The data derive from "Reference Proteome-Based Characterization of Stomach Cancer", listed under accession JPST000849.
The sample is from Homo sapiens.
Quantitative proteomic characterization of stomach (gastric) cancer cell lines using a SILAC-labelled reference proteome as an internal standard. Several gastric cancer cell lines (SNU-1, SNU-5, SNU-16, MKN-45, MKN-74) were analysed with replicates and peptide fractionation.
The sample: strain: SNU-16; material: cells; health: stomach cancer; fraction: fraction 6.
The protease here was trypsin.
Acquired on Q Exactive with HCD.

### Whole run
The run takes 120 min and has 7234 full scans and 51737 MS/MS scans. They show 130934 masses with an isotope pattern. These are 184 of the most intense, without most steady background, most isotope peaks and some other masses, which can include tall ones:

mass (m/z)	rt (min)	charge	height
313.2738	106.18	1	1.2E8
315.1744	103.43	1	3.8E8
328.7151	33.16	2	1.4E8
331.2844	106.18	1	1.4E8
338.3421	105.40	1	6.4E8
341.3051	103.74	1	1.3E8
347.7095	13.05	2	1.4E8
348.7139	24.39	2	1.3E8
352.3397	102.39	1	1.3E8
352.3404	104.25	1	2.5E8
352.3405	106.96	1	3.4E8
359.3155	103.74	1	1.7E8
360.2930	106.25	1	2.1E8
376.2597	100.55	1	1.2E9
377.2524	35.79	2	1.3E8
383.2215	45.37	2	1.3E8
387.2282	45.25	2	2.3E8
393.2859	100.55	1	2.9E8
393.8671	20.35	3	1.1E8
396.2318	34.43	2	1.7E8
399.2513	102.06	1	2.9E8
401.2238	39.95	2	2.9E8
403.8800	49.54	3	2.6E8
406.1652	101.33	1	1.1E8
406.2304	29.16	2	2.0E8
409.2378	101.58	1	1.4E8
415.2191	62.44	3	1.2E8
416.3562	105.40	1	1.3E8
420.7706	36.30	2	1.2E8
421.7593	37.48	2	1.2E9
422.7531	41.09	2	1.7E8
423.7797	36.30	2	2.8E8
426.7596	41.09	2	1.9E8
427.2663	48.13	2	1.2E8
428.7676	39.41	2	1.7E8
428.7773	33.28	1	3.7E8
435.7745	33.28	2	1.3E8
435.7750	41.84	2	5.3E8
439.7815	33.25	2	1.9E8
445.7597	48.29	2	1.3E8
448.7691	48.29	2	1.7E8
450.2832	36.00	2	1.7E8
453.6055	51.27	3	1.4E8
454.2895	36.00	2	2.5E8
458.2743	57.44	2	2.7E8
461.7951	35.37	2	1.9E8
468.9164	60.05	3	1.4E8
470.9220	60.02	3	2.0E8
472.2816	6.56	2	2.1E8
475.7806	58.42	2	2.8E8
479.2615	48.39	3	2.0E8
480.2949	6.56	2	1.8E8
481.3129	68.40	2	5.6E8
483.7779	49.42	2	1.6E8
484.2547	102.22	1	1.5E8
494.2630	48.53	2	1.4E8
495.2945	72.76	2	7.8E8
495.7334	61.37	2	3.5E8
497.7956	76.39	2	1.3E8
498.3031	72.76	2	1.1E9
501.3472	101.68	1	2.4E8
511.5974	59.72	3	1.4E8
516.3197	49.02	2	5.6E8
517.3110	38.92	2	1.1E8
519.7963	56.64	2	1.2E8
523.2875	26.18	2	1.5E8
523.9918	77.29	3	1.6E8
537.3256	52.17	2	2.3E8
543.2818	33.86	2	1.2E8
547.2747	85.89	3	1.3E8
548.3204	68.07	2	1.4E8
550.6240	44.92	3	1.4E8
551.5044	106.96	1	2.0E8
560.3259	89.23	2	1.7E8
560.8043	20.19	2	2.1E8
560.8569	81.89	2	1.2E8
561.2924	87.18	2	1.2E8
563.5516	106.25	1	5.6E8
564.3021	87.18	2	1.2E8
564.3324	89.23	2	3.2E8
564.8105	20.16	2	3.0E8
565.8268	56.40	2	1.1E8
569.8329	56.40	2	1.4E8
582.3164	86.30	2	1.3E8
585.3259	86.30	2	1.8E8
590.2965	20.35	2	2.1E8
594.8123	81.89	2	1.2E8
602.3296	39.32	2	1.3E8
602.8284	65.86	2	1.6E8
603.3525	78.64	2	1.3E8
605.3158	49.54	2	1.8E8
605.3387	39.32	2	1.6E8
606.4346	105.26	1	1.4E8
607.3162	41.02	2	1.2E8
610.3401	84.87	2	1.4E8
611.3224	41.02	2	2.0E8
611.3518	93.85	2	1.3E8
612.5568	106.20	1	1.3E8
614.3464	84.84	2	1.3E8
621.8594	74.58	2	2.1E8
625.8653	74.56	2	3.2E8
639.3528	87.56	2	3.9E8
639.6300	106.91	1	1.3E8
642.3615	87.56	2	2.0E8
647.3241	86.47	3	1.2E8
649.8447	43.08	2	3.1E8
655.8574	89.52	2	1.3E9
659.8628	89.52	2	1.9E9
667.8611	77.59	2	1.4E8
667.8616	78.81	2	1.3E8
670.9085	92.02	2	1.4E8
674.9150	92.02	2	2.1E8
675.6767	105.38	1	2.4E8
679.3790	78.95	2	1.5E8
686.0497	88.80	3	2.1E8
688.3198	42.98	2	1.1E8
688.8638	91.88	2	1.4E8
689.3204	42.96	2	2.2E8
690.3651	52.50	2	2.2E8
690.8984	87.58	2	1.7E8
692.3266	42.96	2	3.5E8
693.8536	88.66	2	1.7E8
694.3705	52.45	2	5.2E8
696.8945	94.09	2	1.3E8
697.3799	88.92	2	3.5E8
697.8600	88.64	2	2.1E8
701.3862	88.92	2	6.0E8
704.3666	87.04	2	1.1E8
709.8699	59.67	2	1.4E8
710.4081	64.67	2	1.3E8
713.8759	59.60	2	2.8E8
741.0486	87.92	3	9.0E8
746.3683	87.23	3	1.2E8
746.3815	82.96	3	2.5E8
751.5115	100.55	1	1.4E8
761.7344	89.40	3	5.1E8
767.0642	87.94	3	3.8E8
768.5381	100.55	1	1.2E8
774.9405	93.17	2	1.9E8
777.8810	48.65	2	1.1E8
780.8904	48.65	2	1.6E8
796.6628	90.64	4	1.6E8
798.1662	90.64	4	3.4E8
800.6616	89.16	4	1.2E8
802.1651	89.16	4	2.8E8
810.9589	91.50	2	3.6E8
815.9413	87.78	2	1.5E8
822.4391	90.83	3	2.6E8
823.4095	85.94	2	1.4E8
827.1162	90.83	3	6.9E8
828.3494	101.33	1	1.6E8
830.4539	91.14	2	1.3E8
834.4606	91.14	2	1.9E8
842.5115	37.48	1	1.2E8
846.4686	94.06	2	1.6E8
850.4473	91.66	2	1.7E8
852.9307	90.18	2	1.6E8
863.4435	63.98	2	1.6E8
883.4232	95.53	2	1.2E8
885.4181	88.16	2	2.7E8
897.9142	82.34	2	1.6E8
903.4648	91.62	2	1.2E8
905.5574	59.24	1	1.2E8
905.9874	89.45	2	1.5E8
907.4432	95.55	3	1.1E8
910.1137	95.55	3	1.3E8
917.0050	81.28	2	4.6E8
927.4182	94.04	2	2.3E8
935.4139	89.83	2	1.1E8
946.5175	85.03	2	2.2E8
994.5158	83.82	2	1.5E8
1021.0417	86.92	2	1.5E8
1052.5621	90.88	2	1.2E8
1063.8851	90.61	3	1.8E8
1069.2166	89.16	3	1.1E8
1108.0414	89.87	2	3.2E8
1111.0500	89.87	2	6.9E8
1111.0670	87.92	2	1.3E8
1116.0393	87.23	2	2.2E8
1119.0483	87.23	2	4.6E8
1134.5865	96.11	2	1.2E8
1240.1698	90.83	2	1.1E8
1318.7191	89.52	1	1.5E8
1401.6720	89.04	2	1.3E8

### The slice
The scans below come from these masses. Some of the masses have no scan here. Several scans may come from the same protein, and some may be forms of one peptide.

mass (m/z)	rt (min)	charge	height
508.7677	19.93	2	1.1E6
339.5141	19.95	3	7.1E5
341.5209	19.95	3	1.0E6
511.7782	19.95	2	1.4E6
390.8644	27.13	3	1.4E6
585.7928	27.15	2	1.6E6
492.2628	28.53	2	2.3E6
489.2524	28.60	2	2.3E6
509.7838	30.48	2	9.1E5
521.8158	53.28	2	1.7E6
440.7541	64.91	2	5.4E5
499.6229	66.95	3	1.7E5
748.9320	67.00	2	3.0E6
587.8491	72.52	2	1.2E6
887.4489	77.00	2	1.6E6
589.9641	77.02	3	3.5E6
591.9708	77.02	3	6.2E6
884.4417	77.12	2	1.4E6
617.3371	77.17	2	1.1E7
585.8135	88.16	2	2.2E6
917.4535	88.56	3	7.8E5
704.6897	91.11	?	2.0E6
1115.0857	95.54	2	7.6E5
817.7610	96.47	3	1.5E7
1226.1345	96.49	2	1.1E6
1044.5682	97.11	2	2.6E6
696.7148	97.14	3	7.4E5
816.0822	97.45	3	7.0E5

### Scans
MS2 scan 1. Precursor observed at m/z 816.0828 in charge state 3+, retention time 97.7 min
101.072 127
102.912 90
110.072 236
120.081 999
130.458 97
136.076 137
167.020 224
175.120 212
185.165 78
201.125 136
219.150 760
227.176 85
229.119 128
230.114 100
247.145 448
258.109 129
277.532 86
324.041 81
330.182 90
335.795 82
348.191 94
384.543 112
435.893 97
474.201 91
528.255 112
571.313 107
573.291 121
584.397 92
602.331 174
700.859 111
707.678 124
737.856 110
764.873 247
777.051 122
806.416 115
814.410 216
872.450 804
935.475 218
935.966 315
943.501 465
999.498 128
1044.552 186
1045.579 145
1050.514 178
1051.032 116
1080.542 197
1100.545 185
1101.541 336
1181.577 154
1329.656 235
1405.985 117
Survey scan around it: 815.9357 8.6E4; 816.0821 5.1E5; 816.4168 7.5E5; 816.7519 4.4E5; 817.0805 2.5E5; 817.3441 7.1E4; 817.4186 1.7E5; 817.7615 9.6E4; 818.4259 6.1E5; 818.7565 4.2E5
Peak labels:
175.120	y1 +R
872.450	y8
943.501	y9 +A
1080.542	y10 +H
1181.577	y11 +T
764.873	y14++ +Q[Deamidated]AF
814.410	y15++ +V
935.475	y17++ +EL
999.498	y18++ +Q
1100.545	y20++ +TT
247.145	b2 +VF
348.191	b3 +T
330.182	b3-H2O
1101.541	b10-NH3
219.150	a2
201.125	int(VQ[Deamidated]-CO)
229.119	int(VQ[Deamidated])
230.114	int(TQ)
258.109	int(QE)
101.072	imm Q
110.072	imm H
120.081	imm F
Leading candidate: VFTTQELVQ[Deamidated]AFTHAPATLEADR, 0.85; anything else, 0.15
From: Activator of 90 kDa heat shock protein ATPase homolog 1 (AHSA1, O95433)

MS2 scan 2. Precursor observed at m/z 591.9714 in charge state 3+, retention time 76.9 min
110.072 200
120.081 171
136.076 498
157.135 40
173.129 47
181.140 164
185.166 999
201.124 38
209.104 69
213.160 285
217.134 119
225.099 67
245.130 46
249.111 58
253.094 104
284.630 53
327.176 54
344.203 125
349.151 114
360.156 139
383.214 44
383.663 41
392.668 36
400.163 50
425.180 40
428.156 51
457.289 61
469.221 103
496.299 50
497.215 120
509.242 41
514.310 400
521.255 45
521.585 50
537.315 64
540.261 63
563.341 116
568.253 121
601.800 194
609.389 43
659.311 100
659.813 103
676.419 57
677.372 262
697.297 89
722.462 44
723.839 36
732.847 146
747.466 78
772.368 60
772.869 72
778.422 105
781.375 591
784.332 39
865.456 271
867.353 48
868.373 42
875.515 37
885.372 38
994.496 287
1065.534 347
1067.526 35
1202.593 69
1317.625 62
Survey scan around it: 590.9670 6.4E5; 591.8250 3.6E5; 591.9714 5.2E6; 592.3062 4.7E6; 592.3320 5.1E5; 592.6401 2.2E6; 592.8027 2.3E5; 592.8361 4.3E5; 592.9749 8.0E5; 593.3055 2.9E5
Peak labels:
181.140	y1 +R[Label:13C(6)]
344.203	y2 +Y
514.310	y4 +GL
677.372	y5 +Y
778.422	y6 +T
865.456	y7 +S
994.496	y8 +E
1065.534	y9 +A
1202.593	y10 +H
601.800	y10++
732.847	y12++ +FD
781.375	y13++ +P
521.255	y13+++
213.160	b2 +LV
1317.625	b12
659.311	b12++
327.176	y2-NH3
496.299	y4-H2O
723.839	y12-H2O++
772.368	y13-H2O++
772.869	y13-NH3++
540.261	b10-H2O++
185.166	a2
209.104	int(HA)
217.134	int(PF-CO)
225.099	int(DH-CO)
245.130	int(PF)
253.094	int(DH)
360.156	int(PFD)
400.163	int(FDH)
425.180	int(HAES)
497.215	int(PFDH)
568.253	int(PFDHA)
697.297	int(PFDHAE)
110.072	imm H
120.081	imm F
136.076	imm Y
521.585	y13+++ M+1
659.813	b12++ M+1
Leading candidate: LVPFDHAESTYGLYR[Label:13C(6)], 0.99
From: 6-phosphogluconolactonase (PGLS, O95336)

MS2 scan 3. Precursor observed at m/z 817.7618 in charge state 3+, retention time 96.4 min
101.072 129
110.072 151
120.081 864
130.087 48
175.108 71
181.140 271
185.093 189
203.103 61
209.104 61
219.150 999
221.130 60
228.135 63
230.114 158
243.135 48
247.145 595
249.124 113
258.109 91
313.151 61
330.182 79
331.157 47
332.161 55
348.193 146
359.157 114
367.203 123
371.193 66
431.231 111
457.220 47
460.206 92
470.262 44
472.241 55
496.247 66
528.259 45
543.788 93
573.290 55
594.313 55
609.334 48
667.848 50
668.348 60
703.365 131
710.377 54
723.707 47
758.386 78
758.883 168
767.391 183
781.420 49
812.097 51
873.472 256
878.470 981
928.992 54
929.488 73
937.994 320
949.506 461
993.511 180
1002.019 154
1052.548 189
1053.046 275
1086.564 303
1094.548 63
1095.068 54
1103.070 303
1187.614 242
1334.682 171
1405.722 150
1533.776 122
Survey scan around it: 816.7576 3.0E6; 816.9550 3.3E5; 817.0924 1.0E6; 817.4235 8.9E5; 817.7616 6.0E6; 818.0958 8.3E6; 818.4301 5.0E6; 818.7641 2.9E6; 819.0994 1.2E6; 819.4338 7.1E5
Against scan 1, this peptide measures about 5.04 Da heavier. The peaks in common include that scan's b2 and b3. Moved by the same mass, divided by the ion's charge: scan 1's y14++ to 767.391, y17++ to 937.994, y18++ to 1002.019, y20++ to 1103.070.
Peak labels:
181.140	y1 +R[Label:13C(6)]
367.203	y3 +AD
496.247	y4 +E
609.334	y5 +L
710.377	y6 +T
781.420	y7 +A
878.470	y8 +P
949.506	y9 +A
1086.564	y10 +H
543.788	y10++
1187.614	y11 +T
594.313	y11++
1334.682	y12 +F
667.848	y12++
1405.722	y13 +A
703.365	y13++
1533.776	y14 +Q
767.391	y14++
873.472	y16++ +LV
937.994	y17++ +E
1002.019	y18++ +Q
1052.548	y19++ +T
1103.070	y20++ +T
247.145	b2 +VF
348.193	b3 +T
758.386	y14-H2O++
758.883	y14-NH3++
928.992	y17-H2O++
929.488	y17-NH3++
993.511	y18-NH3++
1094.548	y20-NH3++
330.182	b3-H2O
431.231	b4-H2O
219.150	a2
175.108	int(TT-CO)
185.093	int(TT-H2O)
203.103	int(TT)
209.104	int(HA)
221.130	int(FT-CO)
228.135	int(VQ)
230.114	int(TQ)
243.135	int(EL)
249.124	int(FT)
258.109	int(QE)
359.157	int(TQE)
371.193	int(QEL)
457.220	int(AFTH)
460.206	int(TTQE)
470.262	int(QELV)
472.241	int(TQEL)
101.072	imm Q
110.072	imm H
120.081	imm F
668.348	y12++ M+1
1053.046	y19++ M+1
Leading candidate: VFTTQELVQAFTHAPATLEADR[Label:13C(6)], 0.99
From: Activator of 90 kDa heat shock protein ATPase homolog 1 (AHSA1, O95433)

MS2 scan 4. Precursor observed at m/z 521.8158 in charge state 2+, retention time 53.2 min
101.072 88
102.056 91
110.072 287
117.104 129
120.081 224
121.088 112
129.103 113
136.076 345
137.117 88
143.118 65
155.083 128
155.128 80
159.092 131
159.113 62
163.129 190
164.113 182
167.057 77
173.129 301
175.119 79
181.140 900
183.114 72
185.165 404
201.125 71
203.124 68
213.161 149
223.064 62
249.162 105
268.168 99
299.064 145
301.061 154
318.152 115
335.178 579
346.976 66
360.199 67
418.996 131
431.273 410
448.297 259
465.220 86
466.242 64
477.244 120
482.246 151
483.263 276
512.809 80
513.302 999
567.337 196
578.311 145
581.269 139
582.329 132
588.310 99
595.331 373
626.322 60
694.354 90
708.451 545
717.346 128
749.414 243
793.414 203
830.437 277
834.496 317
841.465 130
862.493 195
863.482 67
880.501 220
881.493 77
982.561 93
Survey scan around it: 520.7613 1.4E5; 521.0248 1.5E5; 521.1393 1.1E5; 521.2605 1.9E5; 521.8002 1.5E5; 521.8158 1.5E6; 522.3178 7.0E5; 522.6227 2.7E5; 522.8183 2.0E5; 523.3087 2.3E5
Peak labels:
181.140	y1 +R[Label:13C(6)]
448.297	y4 +PGL
708.451	y6 +FI
880.501	y8 +GD
335.178	b3 +R[Label:13C(6)]GD
482.246	b4 +F
595.331	b5 +I
862.493	b8 +PGL
163.129	y1-H2O
164.113	y1-NH3
431.273	y4-NH3
863.482	y8-NH3
203.124	b2-NH3
318.152	b3-NH3
465.220	b4-NH3
567.337	a5
834.496	a8
512.809	precursor-H2O++
513.302	precursor-NH3++
155.083	int(PG)
268.168	int(IPG)
120.081	imm F
Leading candidate: R[Label:13C(6)]GDFIPGLR[Label:13C(6)], 0.99
From: Pyruvate dehydrogenase E1 component subunit alpha, somatic form, mitochondrial (PDHA1, P08559)

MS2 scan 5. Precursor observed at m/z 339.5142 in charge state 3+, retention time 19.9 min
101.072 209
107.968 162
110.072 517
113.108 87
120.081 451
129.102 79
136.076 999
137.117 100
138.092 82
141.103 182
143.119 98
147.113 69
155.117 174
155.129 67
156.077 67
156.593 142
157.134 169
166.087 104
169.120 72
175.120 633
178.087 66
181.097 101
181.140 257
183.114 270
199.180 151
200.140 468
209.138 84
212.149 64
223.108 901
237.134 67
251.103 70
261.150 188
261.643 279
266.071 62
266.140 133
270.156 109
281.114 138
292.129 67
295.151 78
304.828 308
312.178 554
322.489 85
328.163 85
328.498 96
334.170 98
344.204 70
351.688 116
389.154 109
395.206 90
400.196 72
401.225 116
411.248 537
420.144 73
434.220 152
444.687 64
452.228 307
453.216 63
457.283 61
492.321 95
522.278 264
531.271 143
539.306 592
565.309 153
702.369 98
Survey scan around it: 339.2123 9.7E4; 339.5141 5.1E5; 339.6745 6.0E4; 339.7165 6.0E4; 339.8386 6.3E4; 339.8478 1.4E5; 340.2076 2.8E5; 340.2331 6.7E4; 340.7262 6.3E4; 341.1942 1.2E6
Peak labels:
175.120	y1 +R
312.178	y2 +H
156.593	y2++
411.248	y3 +V
539.306	y4 +Q
270.156	y4++
702.369	y5 +Y
351.688	y5++
395.206	y6++ +S
295.151	y2-NH3
522.278	y4-NH3
261.643	y4-NH3++
200.140	a2
209.138	int(VH-CO)
223.108	int(SY-CO)
237.134	int(VH)
251.103	int(SY)
292.129	int(YQ)
101.072	imm Q
110.072	imm H
136.076	imm Y
Leading candidate: NLSYQVHR, 0.99
From: Catenin delta-1 (CTNND1, O60716)

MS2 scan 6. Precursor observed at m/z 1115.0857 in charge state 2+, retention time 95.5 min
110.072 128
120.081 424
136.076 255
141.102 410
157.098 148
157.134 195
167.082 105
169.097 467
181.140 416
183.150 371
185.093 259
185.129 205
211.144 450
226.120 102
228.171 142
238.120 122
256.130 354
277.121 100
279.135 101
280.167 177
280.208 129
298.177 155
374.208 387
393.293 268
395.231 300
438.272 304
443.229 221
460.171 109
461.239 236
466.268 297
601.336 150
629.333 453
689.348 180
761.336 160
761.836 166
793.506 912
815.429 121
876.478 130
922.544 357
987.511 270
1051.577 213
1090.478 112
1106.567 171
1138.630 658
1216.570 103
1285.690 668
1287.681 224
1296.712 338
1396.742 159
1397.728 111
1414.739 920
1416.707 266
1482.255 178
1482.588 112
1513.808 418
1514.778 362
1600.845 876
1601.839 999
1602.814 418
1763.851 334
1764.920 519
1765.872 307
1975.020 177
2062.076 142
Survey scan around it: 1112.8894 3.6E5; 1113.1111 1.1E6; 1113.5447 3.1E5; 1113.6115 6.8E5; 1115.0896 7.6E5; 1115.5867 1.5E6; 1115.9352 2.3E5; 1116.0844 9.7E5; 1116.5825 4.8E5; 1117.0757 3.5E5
Peak labels:
181.140	y1 +R[Label:13C(6)]
280.208	y2 +V
393.293	y3 +I
793.506	y7
922.544	y8 +E
1051.577	y9 +E
1138.630	y10 +S
1285.690	y11 +F
1414.739	y12 +E
1513.808	y13 +V
1600.845	y14 +S
987.511	y17++ +PLY
169.097	b2 +AP
256.130	b3 +S
466.268	b5 +PL
629.333	b6 +Y
815.429	b8 +SV
1396.742	y12-H2O
1397.728	y12-NH3
238.120	b3-H2O
141.102	a2
438.272	a5
601.336	a6
1106.567	precursor-NH3++
157.098	int(GV)
167.082	int(PS-H2O)
183.150	int(PL-CO)
185.093	int(PS)
211.144	int(PL)
277.121	int(EF)
280.167	int(SPL-H2O)
298.177	int(SPL)
374.208	int(PLY)
395.231	int(PSPL)
461.239	int(SPLY)
689.348	int(PLYSVE)
120.081	imm F
136.076	imm Y
1601.839	y14 M+1
Leading candidate: APSPLYSVEFSEEPFGVIVR[Label:13C(6)], 0.99
From: Lysosomal alpha-glucosidase (GAA, P10253)

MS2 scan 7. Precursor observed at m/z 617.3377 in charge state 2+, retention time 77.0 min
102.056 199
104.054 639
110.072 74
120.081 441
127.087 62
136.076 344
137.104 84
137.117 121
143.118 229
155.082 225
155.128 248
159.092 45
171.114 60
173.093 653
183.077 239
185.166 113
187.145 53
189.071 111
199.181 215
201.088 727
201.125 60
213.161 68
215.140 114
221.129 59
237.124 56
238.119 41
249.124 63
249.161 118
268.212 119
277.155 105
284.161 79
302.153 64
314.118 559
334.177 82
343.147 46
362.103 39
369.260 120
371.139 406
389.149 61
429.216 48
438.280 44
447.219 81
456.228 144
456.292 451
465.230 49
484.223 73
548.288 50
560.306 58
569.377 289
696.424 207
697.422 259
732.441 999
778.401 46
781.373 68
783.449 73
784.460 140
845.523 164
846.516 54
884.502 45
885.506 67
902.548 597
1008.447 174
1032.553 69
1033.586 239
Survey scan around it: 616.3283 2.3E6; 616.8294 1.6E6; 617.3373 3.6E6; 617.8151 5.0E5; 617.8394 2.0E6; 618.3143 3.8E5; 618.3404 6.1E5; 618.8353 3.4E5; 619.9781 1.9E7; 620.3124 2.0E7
Peak labels:
155.128	y1 +K[Label:13C(6)15N(2)]
268.212	y2 +L
369.260	y3 +T
456.292	y4 +S
569.377	y5 +I
732.441	y6 +Y
845.523	y7 +I
902.548	y8 +G
1033.586	y9 +M
201.088	b2 +EA
389.149	b4 +MG
137.117	y1-H2O
438.280	y4-H2O
183.077	b2-H2O
314.118	b3-H2O
371.139	b4-H2O
484.223	b5-H2O
102.056	a1
173.093	a2
143.118	int(GI-CO)
171.114	int(GI)
187.145	int(TL-CO)
189.071	int(MG)
201.125	int(IS)
215.140	int(TL)
249.161	int(IY-CO)
277.155	int(IY)
302.153	int(MGI)
334.177	int(GIY)
104.054	imm M
136.076	imm Y
Leading candidate: EAMGIYISTLK[Label:13C(6)15N(2)], 0.99
From: Activator of 90 kDa heat shock protein ATPase homolog 1 (AHSA1, O95433)

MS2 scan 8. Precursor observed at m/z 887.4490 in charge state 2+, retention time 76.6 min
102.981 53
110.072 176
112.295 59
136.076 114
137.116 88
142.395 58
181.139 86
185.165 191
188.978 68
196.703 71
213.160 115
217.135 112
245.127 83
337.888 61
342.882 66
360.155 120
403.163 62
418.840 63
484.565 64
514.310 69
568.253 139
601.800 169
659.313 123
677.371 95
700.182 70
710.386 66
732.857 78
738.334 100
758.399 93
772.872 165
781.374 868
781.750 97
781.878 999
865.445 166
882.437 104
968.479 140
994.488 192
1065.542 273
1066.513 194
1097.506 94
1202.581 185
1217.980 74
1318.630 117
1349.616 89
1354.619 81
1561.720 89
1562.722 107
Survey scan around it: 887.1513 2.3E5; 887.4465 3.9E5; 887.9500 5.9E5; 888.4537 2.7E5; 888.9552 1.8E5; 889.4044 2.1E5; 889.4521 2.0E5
Same neutral mass as scan 2, at another charge and at about the same time. The peaks in common include scan 2's y5, y7, y8, y9, y10, y10++, y12++ and y13++.
Peak labels:
181.139	y1 +R[Label:13C(6)]
514.310	y4 +GLY
677.371	y5 +Y
865.445	y7 +ST
994.488	y8 +E
1065.542	y9 +A
1202.581	y10 +H
601.800	y10++
732.857	y12++ +FD
1561.720	y13 +P
781.374	y13++
213.160	b2 +LV
1097.506	b10
659.313	b12++ +YG
772.872	y13-NH3++
185.165	a2
217.135	int(PF-CO)
245.127	int(PF)
360.155	int(PFD)
568.253	int(PFDHA)
110.072	imm H
136.076	imm Y
781.878	y13++ M+1
1562.722	y13 M+1
Leading candidate: LVPFDHAESTYGLYR[Label:13C(6)], 0.99
From: 6-phosphogluconolactonase (PGLS, O95336)

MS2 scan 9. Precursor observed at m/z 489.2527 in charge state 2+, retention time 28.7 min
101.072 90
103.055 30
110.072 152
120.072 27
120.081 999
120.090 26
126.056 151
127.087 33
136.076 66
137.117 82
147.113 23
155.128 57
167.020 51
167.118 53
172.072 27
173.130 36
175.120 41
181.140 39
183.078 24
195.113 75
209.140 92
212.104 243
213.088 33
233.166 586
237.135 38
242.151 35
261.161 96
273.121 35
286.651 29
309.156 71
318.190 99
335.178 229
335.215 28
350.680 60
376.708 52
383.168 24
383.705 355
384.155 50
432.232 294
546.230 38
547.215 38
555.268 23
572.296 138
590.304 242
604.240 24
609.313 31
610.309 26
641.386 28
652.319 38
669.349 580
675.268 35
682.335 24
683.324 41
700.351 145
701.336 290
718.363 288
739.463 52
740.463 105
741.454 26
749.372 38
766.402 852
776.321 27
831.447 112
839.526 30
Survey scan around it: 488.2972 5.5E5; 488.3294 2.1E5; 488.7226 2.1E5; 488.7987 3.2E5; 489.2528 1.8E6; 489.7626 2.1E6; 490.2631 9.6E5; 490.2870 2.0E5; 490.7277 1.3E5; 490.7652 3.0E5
Peak labels:
175.120	y1 +R
572.296	y4 +PNW
286.651	y4++
669.349	y5 +P
335.178	y5++
766.402	y6 +P
383.705	y6++
432.232	y7++ +P
212.104	b3 +GGP
309.156	b4 +P
555.268	y4-NH3
652.319	y5-NH3
749.372	y6-NH3
Leading candidate: GGPPPPNWR, 0.99
From: Catenin delta-1 (CTNND1, O60716)

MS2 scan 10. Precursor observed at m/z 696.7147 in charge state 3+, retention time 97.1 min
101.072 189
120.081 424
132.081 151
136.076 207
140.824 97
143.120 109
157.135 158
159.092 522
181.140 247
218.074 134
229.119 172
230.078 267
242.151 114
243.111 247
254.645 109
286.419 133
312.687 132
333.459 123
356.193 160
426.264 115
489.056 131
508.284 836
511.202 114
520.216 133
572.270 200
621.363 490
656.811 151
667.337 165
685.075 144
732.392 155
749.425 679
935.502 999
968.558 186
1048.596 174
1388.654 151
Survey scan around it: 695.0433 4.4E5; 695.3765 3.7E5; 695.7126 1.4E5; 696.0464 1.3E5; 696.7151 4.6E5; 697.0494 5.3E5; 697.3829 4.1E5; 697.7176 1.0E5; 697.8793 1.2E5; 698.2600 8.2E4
Peak labels:
181.140	y1 +R[Label:13C(6)]
508.284	y4 +PTE
254.645	y4++
621.363	y5 +L
749.425	y6 +Q
935.502	y7 +W
1048.596	y8 +L
230.078	b2 +DN
572.270	b5 +TQL
732.392	y6-NH3
667.337	b6-H2O
242.151	int(QL)
243.111	int(NQ)
356.193	int(INQ)
101.072	imm Q
159.092	imm W
Leading candidate: DNTQLLINQLWQLPTER[Label:13C(6)], 0.99
From: Ribosome biogenesis regulatory protein homolog (RRS1, Q15050)

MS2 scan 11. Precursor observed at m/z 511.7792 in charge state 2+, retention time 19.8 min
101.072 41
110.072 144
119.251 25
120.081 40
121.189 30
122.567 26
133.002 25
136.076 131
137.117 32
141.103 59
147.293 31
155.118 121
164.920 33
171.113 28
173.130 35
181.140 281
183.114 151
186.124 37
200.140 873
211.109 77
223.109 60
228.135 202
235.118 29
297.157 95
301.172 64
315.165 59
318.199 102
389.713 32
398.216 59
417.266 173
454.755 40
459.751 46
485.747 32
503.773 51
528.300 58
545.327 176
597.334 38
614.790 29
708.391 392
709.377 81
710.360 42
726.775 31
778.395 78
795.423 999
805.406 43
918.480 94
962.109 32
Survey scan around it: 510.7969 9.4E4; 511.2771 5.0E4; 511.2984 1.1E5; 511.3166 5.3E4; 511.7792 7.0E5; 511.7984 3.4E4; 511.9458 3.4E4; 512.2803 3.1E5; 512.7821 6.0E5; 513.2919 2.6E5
Compared with scan 5, the neutral mass is about 6.02 Da heavier. Shifted by that mass: that scan's y1 to 181.140, y2 to 318.199, y3 to 417.266, y4 to 545.327, y5 to 708.391.
Peak labels:
181.140	y1 +R[Label:13C(6)]
318.199	y2 +H
417.266	y3 +V
545.327	y4 +Q
708.391	y5 +Y
795.423	y6 +S
398.216	y6++
454.755	y7++ +L
228.135	b2 +NL
315.165	b3 +S
301.172	y2-NH3
528.300	y4-NH3
778.395	y6-NH3
211.109	b2-NH3
297.157	b3-H2O
200.140	a2
101.072	imm Q
110.072	imm H
136.076	imm Y
Leading candidate: NLSYQVHR[Label:13C(6)], 0.99
From: Catenin delta-1 (CTNND1, O60716)

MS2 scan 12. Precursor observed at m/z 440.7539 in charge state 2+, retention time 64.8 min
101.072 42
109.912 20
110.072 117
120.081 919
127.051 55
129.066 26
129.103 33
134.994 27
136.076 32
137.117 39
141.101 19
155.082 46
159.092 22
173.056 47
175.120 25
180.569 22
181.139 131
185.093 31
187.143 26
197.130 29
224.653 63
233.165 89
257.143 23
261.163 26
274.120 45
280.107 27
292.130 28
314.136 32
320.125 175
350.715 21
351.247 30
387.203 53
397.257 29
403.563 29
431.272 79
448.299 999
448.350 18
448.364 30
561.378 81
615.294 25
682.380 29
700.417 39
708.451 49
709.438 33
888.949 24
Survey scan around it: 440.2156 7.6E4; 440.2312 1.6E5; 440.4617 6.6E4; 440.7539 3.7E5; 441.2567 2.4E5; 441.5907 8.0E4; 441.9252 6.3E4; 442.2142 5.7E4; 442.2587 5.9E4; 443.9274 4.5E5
Compared with scan 4, the neutral mass is about 162.12 Da lighter. The peaks in common include that scan's y1, y4 and y6. Moved by the same mass: that scan's b3 to 173.056 (b2 here), b4 to 320.125 (b3 here).
Peak labels:
181.139	y1 +R[Label:13C(6)]
351.247	y3 +GL
448.299	y4 +P
224.653	y4++
561.378	y5 +I
708.451	y6 +F
173.056	b2 +GD
320.125	b3 +F
431.272	y4-NH3
292.130	a3
155.082	int(PG)
233.165	int(FI-CO)
261.163	int(FI)
120.081	imm F
Leading candidate: GDFIPGLR[Label:13C(6)], 0.99
From: Pyruvate dehydrogenase E1 component subunit alpha, somatic form, mitochondrial (PDHA1, P08559)

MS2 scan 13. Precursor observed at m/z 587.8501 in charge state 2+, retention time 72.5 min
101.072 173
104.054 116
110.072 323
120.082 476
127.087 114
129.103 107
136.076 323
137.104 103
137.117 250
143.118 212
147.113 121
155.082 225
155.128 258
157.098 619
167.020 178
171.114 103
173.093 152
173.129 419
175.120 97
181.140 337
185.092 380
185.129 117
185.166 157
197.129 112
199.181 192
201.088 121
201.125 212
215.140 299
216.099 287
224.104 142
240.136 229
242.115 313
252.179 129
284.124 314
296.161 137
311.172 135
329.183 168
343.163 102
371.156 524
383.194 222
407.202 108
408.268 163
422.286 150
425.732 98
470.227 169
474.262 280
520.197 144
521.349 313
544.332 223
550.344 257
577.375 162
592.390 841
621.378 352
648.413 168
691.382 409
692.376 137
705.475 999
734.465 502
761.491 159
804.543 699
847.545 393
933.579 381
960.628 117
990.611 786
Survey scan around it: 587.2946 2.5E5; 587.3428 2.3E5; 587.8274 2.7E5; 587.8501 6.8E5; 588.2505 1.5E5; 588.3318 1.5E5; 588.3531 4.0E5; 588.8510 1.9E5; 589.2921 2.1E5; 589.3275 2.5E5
Peak labels:
181.140	y1 +R[Label:13C(6)]
408.268	y3 +VQ
521.349	y4 +L
592.390	y5 +A
705.475	y6 +L
804.543	y7 +V
933.579	y8 +E
990.611	y9 +G
544.332	y10++ +P
185.092	b2 +SP
242.115	b3 +G
371.156	b4 +E
470.227	b5 +V
224.104	b3-H2O
157.098	a2
343.163	a4
127.087	int(PG-CO)
155.082	int(PG)
185.129	int(LA)
284.124	int(PGE)
383.194	int(PGEV)
101.072	imm Q
Leading candidate: SPGEVLALVQR[Label:13C(6)], 0.99
From: HAUS augmin-like complex subunit 5 (HAUS5, O94927)

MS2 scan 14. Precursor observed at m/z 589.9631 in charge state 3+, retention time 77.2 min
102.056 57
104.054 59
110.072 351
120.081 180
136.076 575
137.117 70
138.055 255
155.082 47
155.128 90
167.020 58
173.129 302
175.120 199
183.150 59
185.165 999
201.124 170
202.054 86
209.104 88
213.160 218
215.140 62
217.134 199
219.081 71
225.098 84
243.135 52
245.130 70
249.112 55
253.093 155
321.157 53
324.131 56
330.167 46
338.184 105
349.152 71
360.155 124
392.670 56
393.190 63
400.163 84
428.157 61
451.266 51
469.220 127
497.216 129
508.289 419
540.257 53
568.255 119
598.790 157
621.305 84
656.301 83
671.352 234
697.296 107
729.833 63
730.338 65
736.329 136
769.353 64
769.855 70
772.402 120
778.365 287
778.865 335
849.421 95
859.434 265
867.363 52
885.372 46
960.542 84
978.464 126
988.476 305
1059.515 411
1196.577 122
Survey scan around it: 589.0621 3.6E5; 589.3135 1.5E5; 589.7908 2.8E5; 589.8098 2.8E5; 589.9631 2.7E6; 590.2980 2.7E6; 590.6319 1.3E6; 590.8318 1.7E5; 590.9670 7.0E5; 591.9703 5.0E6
Relative to scan 8, the neutral mass is about 6.02 Da lighter. Shared peaks include that scan's b2. Moved by the same mass: scan 8's y1 to 175.120, y4 to 508.289, y5 to 671.352, y7 to 859.434, y8 to 988.476.
Peak labels:
175.120	y1 +R
338.184	y2 +Y
451.266	y3 +L
508.289	y4 +G
671.352	y5 +Y
772.402	y6 +T
859.434	y7 +S
988.476	y8 +E
1059.515	y9 +A
1196.577	y10 +H
598.790	y10++
656.301	y11++ +D
729.833	y12++ +F
778.365	y13++ +P
213.160	b2 +LV
321.157	y2-NH3
769.353	y13-H2O++
769.855	y13-NH3++
978.464	b9-H2O
185.165	a2
209.104	int(HA)
217.134	int(PF-CO)
225.098	int(DH-CO)
245.130	int(PF)
253.093	int(DH)
324.131	int(DHA)
360.155	int(PFD)
400.163	int(FDH)
497.216	int(PFDH)
568.255	int(PFDHA)
697.296	int(PFDHAE)
102.056	imm E
110.072	imm H
120.081	imm F
136.076	imm Y
730.338	y12++ M+1
778.865	y13++ M+1
Leading candidate: LVPFDHAESTYGLYR, 0.99
From: 6-phosphogluconolactonase (PGLS, O95336)

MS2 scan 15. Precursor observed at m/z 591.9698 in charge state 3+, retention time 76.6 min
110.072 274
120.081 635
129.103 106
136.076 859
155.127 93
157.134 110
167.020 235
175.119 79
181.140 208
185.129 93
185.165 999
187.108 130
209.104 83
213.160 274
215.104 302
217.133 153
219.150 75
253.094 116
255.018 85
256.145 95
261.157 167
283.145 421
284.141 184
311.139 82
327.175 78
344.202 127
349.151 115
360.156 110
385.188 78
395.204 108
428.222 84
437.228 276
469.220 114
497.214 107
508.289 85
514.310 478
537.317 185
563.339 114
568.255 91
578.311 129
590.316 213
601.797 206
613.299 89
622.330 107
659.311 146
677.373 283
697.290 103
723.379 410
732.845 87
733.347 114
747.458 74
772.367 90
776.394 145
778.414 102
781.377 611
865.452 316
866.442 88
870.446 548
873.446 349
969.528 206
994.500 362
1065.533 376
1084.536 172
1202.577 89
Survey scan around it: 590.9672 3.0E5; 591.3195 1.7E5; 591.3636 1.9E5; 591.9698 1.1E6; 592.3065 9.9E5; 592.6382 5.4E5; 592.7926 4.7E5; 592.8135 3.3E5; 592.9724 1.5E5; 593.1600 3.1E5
Same neutral mass as scan 8, in a different charge state and at about the same time. Recurring here: that scan's y5, y7, y8, y9, y10, y10++, y12++ and y13++.
Peak labels:
181.140	y1 +R[Label:13C(6)]
344.202	y2 +Y
514.310	y4 +GL
677.373	y5 +Y
778.414	y6 +T
865.452	y7 +S
994.500	y8 +E
1065.533	y9 +A
1202.577	y10 +H
601.797	y10++
732.845	y12++ +FD
781.377	y13++ +P
213.160	b2 +LV
659.311	b12++
327.175	y2-NH3
772.367	y13-H2O++
185.165	a2
209.104	int(HA)
253.094	int(DH)
360.156	int(PFD)
497.214	int(PFDH)
568.255	int(PFDHA)
110.072	imm H
120.081	imm F
136.076	imm Y
733.347	y12++ M+1
Leading candidate: LVPFDHAESTYGLYR[Label:13C(6)], 0.99
From: 6-phosphogluconolactonase (PGLS, O95336)

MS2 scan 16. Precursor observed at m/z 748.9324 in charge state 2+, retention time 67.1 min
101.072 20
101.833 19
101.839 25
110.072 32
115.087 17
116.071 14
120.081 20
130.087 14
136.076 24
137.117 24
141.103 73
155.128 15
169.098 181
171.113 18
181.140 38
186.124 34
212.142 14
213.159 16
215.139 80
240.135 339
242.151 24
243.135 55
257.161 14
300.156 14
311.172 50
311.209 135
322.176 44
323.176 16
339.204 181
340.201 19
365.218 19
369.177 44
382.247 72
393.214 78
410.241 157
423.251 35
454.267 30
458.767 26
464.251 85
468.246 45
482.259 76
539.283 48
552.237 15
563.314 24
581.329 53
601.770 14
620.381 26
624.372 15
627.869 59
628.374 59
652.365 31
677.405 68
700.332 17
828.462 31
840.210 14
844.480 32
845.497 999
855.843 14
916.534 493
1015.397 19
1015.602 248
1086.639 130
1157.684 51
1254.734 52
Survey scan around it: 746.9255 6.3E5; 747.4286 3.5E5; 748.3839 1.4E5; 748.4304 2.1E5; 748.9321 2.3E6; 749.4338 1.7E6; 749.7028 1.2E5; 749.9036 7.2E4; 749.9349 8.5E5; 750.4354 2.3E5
Peak labels:
181.140	y1 +R[Label:13C(6)]
620.381	y6
677.405	y7 +G
845.497	y9 +PA
423.251	y9++
916.534	y10 +A
458.767	y10++
1015.602	y11 +V
1086.639	y12 +A
1157.684	y13 +A
1254.734	y14 +P
627.869	y14++
243.135	b2 +EL
482.259	b5 +PAA
581.329	b6 +V
652.365	b7 +A
828.462	y9-NH3
322.176	b3-H2O
393.214	b4-H2O
464.251	b5-H2O
563.314	b6-H2O
215.139	a2
454.267	a5
624.372	a7
141.103	int(PA-CO)
169.098	int(PA)
171.113	int(AV)
240.135	int(PAA)
242.151	int(AAV)
339.204	int(PAAV)
410.241	int(PAAVA)
628.374	y14++ M+1
Leading candidate: ELPAAVAPAGPASLAR[Label:13C(6)], 0.99
From: 6-phosphogluconolactonase (PGLS, O95336)

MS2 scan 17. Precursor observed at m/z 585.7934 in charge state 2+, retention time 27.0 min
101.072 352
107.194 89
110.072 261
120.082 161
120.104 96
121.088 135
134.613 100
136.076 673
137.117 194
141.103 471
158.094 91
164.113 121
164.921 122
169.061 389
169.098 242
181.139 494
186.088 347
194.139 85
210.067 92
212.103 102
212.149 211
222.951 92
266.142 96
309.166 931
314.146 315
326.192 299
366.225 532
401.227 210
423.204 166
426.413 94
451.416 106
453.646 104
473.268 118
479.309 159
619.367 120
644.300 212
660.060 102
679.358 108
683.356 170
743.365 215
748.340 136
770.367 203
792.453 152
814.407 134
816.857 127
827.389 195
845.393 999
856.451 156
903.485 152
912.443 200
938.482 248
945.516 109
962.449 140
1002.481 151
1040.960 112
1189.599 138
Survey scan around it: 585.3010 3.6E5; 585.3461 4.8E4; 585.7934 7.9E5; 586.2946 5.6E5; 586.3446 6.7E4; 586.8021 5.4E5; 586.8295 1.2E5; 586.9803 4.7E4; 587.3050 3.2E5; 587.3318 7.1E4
Peak labels:
181.139	y1 +R[Label:13C(6)]
401.227	y3 +GY
748.340	y6 +SME
845.393	y7 +P
423.204	y7++
326.192	b2 +YR[Label:13C(6)]
770.367	b6
827.389	b7 +G
164.113	y1-NH3
309.166	b2-NH3
136.076	imm Y
Leading candidate: YR[Label:13C(6)]PSMEGYR[Label:13C(6)], 0.99
From: Catenin delta-1 (CTNND1, O60716)

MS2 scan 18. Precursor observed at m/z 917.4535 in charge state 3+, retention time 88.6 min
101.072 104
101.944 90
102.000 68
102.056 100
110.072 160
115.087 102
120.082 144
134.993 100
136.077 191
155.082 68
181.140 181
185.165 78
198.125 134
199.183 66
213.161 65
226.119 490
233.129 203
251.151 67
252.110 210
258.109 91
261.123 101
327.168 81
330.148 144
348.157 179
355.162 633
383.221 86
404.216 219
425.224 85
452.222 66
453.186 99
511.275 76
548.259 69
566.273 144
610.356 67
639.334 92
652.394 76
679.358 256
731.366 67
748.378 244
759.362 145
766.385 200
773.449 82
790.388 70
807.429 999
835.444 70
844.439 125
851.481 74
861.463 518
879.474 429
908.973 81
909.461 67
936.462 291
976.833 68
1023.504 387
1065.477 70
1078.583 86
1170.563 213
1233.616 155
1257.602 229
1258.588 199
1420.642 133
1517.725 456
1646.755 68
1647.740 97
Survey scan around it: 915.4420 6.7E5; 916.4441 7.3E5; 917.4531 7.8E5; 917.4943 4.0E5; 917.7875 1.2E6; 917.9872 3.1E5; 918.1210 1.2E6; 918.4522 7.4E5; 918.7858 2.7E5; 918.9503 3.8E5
Peak labels:
181.140	y1 +R[Label:13C(6)]
383.221	y3 +AM
511.275	y4 +Q
639.334	y5 +Q
807.429	y7 +PA
404.216	y7++
936.462	y8 +E
1023.504	y9 +S
1170.563	y10 +F
1257.602	y11 +S
1420.642	y12 +Y
1517.725	y13 +P
759.362	y13++
1646.755	y14 +E
252.110	b2 +NH
453.186	b4 +NS
566.273	b5 +L
679.358	b6 +L
766.385	b7 +S
879.474	b8 +L
1233.616	b11 +PQE
790.388	y7-NH3
548.259	b5-H2O
748.378	b7-H2O
861.463	b8-H2O
851.481	a8
198.125	int(PQ-CO)
226.119	int(PQ)
233.129	int(PY-CO)
258.109	int(QE)
261.123	int(PY)
330.148	int(PYS-H2O)
348.157	int(PYS)
355.162	int(PQE)
101.072	imm Q
102.056	imm E
110.072	imm H
120.082	imm F
136.077	imm Y
Leading candidate: NHNSLLSLPQEPYSFSEPAQQAMR[Label:13C(6)], 0.99
From: Lysosomal alpha-glucosidase (GAA, P10253)

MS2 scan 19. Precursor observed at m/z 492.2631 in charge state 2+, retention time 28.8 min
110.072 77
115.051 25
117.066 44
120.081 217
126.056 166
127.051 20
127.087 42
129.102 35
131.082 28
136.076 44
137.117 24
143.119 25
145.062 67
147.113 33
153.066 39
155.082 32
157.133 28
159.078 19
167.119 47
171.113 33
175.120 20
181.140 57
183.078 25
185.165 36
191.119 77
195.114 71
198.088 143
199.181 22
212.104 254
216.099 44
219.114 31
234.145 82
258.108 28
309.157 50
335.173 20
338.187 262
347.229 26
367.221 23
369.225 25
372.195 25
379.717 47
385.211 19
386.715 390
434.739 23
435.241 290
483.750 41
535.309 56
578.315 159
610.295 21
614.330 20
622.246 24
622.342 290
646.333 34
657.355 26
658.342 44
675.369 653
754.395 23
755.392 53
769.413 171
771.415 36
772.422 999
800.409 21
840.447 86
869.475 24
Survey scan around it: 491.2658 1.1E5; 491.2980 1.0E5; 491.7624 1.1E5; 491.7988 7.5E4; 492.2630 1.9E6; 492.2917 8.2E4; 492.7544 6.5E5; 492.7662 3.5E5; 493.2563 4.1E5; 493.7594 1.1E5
Relative to scan 9, the neutral mass is about 6.02 Da heavier. The peaks in common include that scan's b3 and b4. Moved by the same mass, divided by the ion's charge: that scan's y1 to 181.140, y4 to 578.315, y5 to 675.369, y5++ to 338.187, y6 to 772.422.
Peak labels:
181.140	y1 +R[Label:13C(6)]
367.221	y2 +W
578.315	y4 +PN
675.369	y5 +P
338.187	y5++
772.422	y6 +P
386.715	y6++
869.475	y7 +P
435.241	y7++
115.051	b2 +GG
212.104	b3 +P
309.157	b4 +P
658.342	y5-NH3
755.392	y6-NH3
483.750	precursor-NH3++
127.087	int(GP-CO)
155.082	int(GP)
167.119	int(PP-CO)
195.114	int(PP)
Leading candidate: GGPPPPNWR[Label:13C(6)], 0.99
From: Catenin delta-1 (CTNND1, O60716)

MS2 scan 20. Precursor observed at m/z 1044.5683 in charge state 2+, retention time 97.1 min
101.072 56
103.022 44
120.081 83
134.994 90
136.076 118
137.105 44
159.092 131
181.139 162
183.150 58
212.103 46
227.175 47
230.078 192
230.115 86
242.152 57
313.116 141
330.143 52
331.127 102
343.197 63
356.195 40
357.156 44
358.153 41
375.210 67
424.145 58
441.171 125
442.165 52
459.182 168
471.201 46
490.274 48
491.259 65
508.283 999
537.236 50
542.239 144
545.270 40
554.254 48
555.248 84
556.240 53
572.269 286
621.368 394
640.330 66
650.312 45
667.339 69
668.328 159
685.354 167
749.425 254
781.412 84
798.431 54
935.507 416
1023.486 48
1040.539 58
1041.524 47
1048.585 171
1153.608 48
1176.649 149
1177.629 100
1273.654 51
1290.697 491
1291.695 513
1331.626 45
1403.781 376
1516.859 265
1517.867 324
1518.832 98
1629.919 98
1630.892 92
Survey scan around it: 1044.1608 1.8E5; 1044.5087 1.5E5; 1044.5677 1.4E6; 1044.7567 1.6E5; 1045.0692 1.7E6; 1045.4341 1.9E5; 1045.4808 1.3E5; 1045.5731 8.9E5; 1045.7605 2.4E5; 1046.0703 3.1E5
The same neutral mass as scan 10, in a different charge state and at about the same time. The peaks in common include scan 10's b2, b5, y1, y4, y5, y6, y7 and y8.
Peak labels:
181.139	y1 +R[Label:13C(6)]
508.283	y4 +PTE
621.368	y5 +L
749.425	y6 +Q
935.507	y7 +W
1048.585	y8 +L
1176.649	y9 +Q
1290.697	y10 +N
1403.781	y11 +I
1516.859	y12 +L
230.078	b2 +DN
331.127	b3 +T
459.182	b4 +Q
572.269	b5 +L
685.354	b6 +L
798.431	b7 +I
1040.539	b9 +NQ
1153.608	b10 +L
490.274	y4-H2O
491.259	y4-NH3
1273.654	y10-NH3
313.116	b3-H2O
441.171	b4-H2O
554.254	b5-H2O
555.248	b5-NH3
667.339	b6-H2O
668.328	b6-NH3
781.412	b7-NH3
212.103	int(TQ-H2O)
227.175	int(LL)
230.115	int(TQ)
242.152	int(QL)
343.197	int(TQL)
356.195	int(INQ)
101.072	imm Q
159.092	imm W
1291.695	y10 M+1
1517.867	y12 M+1
Leading candidate: DNTQLLINQLWQLPTER[Label:13C(6)], 0.99
From: Ribosome biogenesis regulatory protein homolog (RRS1, Q15050)

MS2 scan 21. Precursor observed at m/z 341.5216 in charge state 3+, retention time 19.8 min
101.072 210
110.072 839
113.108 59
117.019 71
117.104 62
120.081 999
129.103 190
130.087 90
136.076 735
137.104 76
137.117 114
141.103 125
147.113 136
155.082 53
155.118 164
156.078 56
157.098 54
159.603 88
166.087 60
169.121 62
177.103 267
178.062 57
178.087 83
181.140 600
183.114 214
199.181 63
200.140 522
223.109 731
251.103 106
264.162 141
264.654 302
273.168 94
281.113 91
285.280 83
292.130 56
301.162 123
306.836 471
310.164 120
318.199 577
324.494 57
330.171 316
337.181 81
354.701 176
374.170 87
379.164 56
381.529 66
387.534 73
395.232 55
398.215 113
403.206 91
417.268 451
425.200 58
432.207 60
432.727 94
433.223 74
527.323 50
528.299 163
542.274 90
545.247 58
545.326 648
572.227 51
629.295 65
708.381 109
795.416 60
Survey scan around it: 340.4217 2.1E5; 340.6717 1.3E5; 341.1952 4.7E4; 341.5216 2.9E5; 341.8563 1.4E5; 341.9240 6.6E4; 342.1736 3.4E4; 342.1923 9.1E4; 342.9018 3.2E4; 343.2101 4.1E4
Same neutral mass as scan 11, in a different charge state and at about the same time. The peaks in common include scan 11's y1, y2, y3, y4, y6 and y6++.
Peak labels:
181.140	y1 +R[Label:13C(6)]
318.199	y2 +H
159.603	y2++
417.268	y3 +V
545.326	y4 +Q
273.168	y4++
354.701	y5++ +Y
795.416	y6 +S
398.215	y6++
528.299	y4-NH3
264.654	y4-NH3++
200.140	a2
223.109	int(SY-CO)
251.103	int(SY)
292.130	int(YQ)
379.164	int(SYQ)
101.072	imm Q
110.072	imm H
136.076	imm Y
Leading candidate: NLSYQVHR[Label:13C(6)], 0.99
From: Catenin delta-1 (CTNND1, O60716)

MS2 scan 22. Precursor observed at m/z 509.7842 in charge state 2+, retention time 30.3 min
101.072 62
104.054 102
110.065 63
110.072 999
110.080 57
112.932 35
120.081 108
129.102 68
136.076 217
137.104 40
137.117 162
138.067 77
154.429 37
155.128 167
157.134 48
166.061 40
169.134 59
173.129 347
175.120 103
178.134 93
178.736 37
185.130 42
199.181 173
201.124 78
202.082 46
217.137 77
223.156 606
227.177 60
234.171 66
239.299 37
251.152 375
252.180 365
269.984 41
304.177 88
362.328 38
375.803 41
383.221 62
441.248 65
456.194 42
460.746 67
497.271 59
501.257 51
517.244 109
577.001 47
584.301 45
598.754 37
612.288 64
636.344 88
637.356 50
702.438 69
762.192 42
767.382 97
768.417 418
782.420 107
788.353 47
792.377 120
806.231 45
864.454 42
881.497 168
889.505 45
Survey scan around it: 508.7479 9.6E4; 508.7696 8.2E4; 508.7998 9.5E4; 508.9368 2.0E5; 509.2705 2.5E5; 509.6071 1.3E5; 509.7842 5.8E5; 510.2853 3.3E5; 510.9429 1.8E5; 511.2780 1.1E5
Peak labels:
155.128	y1 +K[Label:13C(6)15N(2)]
252.180	y2 +P
383.221	y3 +M
497.271	y4 +N
584.301	y5 +S
768.417	y7 +AL
881.497	y8 +I
441.248	y8++
251.152	b2 +HI
636.344	b6
767.382	b7 +M
864.454	b8 +P
137.117	y1-H2O
234.171	y2-H2O
304.177	b3-H2O
223.156	a2
157.134	int(IA-CO)
173.129	int(LS-CO)
185.130	int(IA)
201.124	int(LS)
202.082	int(SN)
104.054	imm M
110.072	imm H
Leading candidate: HIALSNMPK[Label:13C(6)15N(2)], 0.99
From: Endoplasmic reticulum aminopeptidase 2 (ERAP2, Q6P179)

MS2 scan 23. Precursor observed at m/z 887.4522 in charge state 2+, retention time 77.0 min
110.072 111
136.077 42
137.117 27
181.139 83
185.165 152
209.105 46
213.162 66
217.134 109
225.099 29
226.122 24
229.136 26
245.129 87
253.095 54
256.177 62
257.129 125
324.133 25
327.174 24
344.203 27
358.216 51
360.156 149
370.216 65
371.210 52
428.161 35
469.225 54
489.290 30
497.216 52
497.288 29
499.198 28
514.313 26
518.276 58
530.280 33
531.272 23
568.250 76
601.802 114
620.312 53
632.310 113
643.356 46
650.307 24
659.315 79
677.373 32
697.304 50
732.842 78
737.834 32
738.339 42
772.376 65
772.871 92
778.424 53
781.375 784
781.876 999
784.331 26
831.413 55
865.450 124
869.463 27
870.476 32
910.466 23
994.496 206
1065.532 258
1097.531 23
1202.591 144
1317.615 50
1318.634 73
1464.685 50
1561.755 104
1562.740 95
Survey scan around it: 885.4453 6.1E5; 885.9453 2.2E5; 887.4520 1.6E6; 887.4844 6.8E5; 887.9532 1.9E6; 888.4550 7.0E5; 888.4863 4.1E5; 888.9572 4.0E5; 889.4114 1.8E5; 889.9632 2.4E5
The same neutral mass as scan 15, at another charge and at about the same time. The peaks in common include that scan's y6, y7, y8, y9, y10, y10++, y12++ and y13++.
Peak labels:
181.139	y1 +R[Label:13C(6)]
344.203	y2 +Y
514.313	y4 +GL
677.373	y5 +Y
778.424	y6 +T
865.450	y7 +S
994.496	y8 +E
1065.532	y9 +A
1202.591	y10 +H
601.802	y10++
1464.685	y12 +FD
732.842	y12++
1561.755	y13 +P
781.375	y13++
213.162	b2 +LV
1097.531	b10
1317.615	b12 +YG
659.315	b12++
327.174	y2-NH3
497.288	y4-NH3
772.376	y13-H2O++
772.871	y13-NH3++
650.307	b12-H2O++
185.165	a2
209.105	int(HA)
217.134	int(PF-CO)
225.099	int(DH-CO)
245.129	int(PF)
253.095	int(DH)
324.133	int(DHA)
360.156	int(PFD)
497.216	int(PFDH)
568.250	int(PFDHA)
110.072	imm H
136.077	imm Y
781.876	y13++ M+1
Leading candidate: LVPFDHAESTYGLYR[Label:13C(6)], 0.99
From: 6-phosphogluconolactonase (PGLS, O95336)

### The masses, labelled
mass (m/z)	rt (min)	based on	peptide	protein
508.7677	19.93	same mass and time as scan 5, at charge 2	NLSYQVHR	CTNND1
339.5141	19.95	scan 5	NLSYQVHR	CTNND1
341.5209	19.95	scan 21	NLSYQVHR[Label:13C(6)]	CTNND1
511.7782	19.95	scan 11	NLSYQVHR[Label:13C(6)]	CTNND1
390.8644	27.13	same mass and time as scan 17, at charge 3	YR[Label:13C(6)]PSMEGYR[Label:13C(6)]	CTNND1
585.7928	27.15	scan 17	YR[Label:13C(6)]PSMEGYR[Label:13C(6)]	CTNND1
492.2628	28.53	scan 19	GGPPPPNWR[Label:13C(6)]	CTNND1
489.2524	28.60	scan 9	GGPPPPNWR	CTNND1
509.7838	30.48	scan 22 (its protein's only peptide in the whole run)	HIALSNMPK[Label:13C(6)15N(2)]	ERAP2 (rests on one peptide)
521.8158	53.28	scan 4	R[Label:13C(6)]GDFIPGLR[Label:13C(6)]	PDHA1
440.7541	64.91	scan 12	GDFIPGLR[Label:13C(6)]	PDHA1
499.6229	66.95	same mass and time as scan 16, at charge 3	ELPAAVAPAGPASLAR[Label:13C(6)]	PGLS
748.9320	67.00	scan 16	ELPAAVAPAGPASLAR[Label:13C(6)]	PGLS
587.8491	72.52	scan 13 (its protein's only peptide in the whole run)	SPGEVLALVQR[Label:13C(6)]	HAUS5 (rests on one peptide)
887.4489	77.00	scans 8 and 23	LVPFDHAESTYGLYR[Label:13C(6)]	PGLS
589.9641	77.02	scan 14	LVPFDHAESTYGLYR	PGLS
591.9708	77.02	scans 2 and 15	LVPFDHAESTYGLYR[Label:13C(6)]	PGLS
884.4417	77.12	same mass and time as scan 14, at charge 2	LVPFDHAESTYGLYR	PGLS
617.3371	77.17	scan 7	EAMGIYISTLK[Label:13C(6)15N(2)]	AHSA1
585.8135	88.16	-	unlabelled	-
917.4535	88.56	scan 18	NHNSLLSLPQEPYSFSEPAQQAMR[Label:13C(6)]	GAA
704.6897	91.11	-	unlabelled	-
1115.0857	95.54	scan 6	APSPLYSVEFSEEPFGVIVR[Label:13C(6)]	GAA
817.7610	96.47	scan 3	VFTTQELVQAFTHAPATLEADR[Label:13C(6)]	AHSA1
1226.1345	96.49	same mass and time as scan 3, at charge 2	VFTTQELVQAFTHAPATLEADR[Label:13C(6)]	AHSA1
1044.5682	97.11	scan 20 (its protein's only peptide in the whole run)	DNTQLLINQLWQLPTER[Label:13C(6)]	RRS1 (rests on one peptide)
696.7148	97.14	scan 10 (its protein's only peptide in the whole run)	DNTQLLINQLWQLPTER[Label:13C(6)]	RRS1 (rests on one peptide)
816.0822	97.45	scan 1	VFTTQELVQ[Deamidated]AFTHAPATLEADR	AHSA1

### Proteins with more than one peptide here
- Scans 1, 3 and 7: 2 peptides of Activator of 90 kDa heat shock protein ATPase homolog 1 (AHSA1, O95433). These scans cover residues 146-156 and 225-246 of its 338 residues.
- Scans 2, 8, 14, 15, 16 and 23: 2 peptides of 6-phosphogluconolactonase (PGLS, O95336). These scans cover residues 57-72 and 82-96 of its 258 residues.
- Scans 4 and 12: 2 peptides of Pyruvate dehydrogenase E1 component subunit alpha, somatic form, mitochondrial (PDHA1, P08559). These scans cover residues 245-253 of its 390 residues.
- Scans 5, 9, 11, 17, 19 and 21: 3 peptides of Catenin delta-1 (CTNND1, O60716). These scans cover residues 241-249, 356-364 and 585-592 of its 968 residues.
- Scans 6 and 18: 2 peptides of Lysosomal alpha-glucosidase (GAA, P10253). These scans cover residues 204-223 and 673-696 of its 952 residues.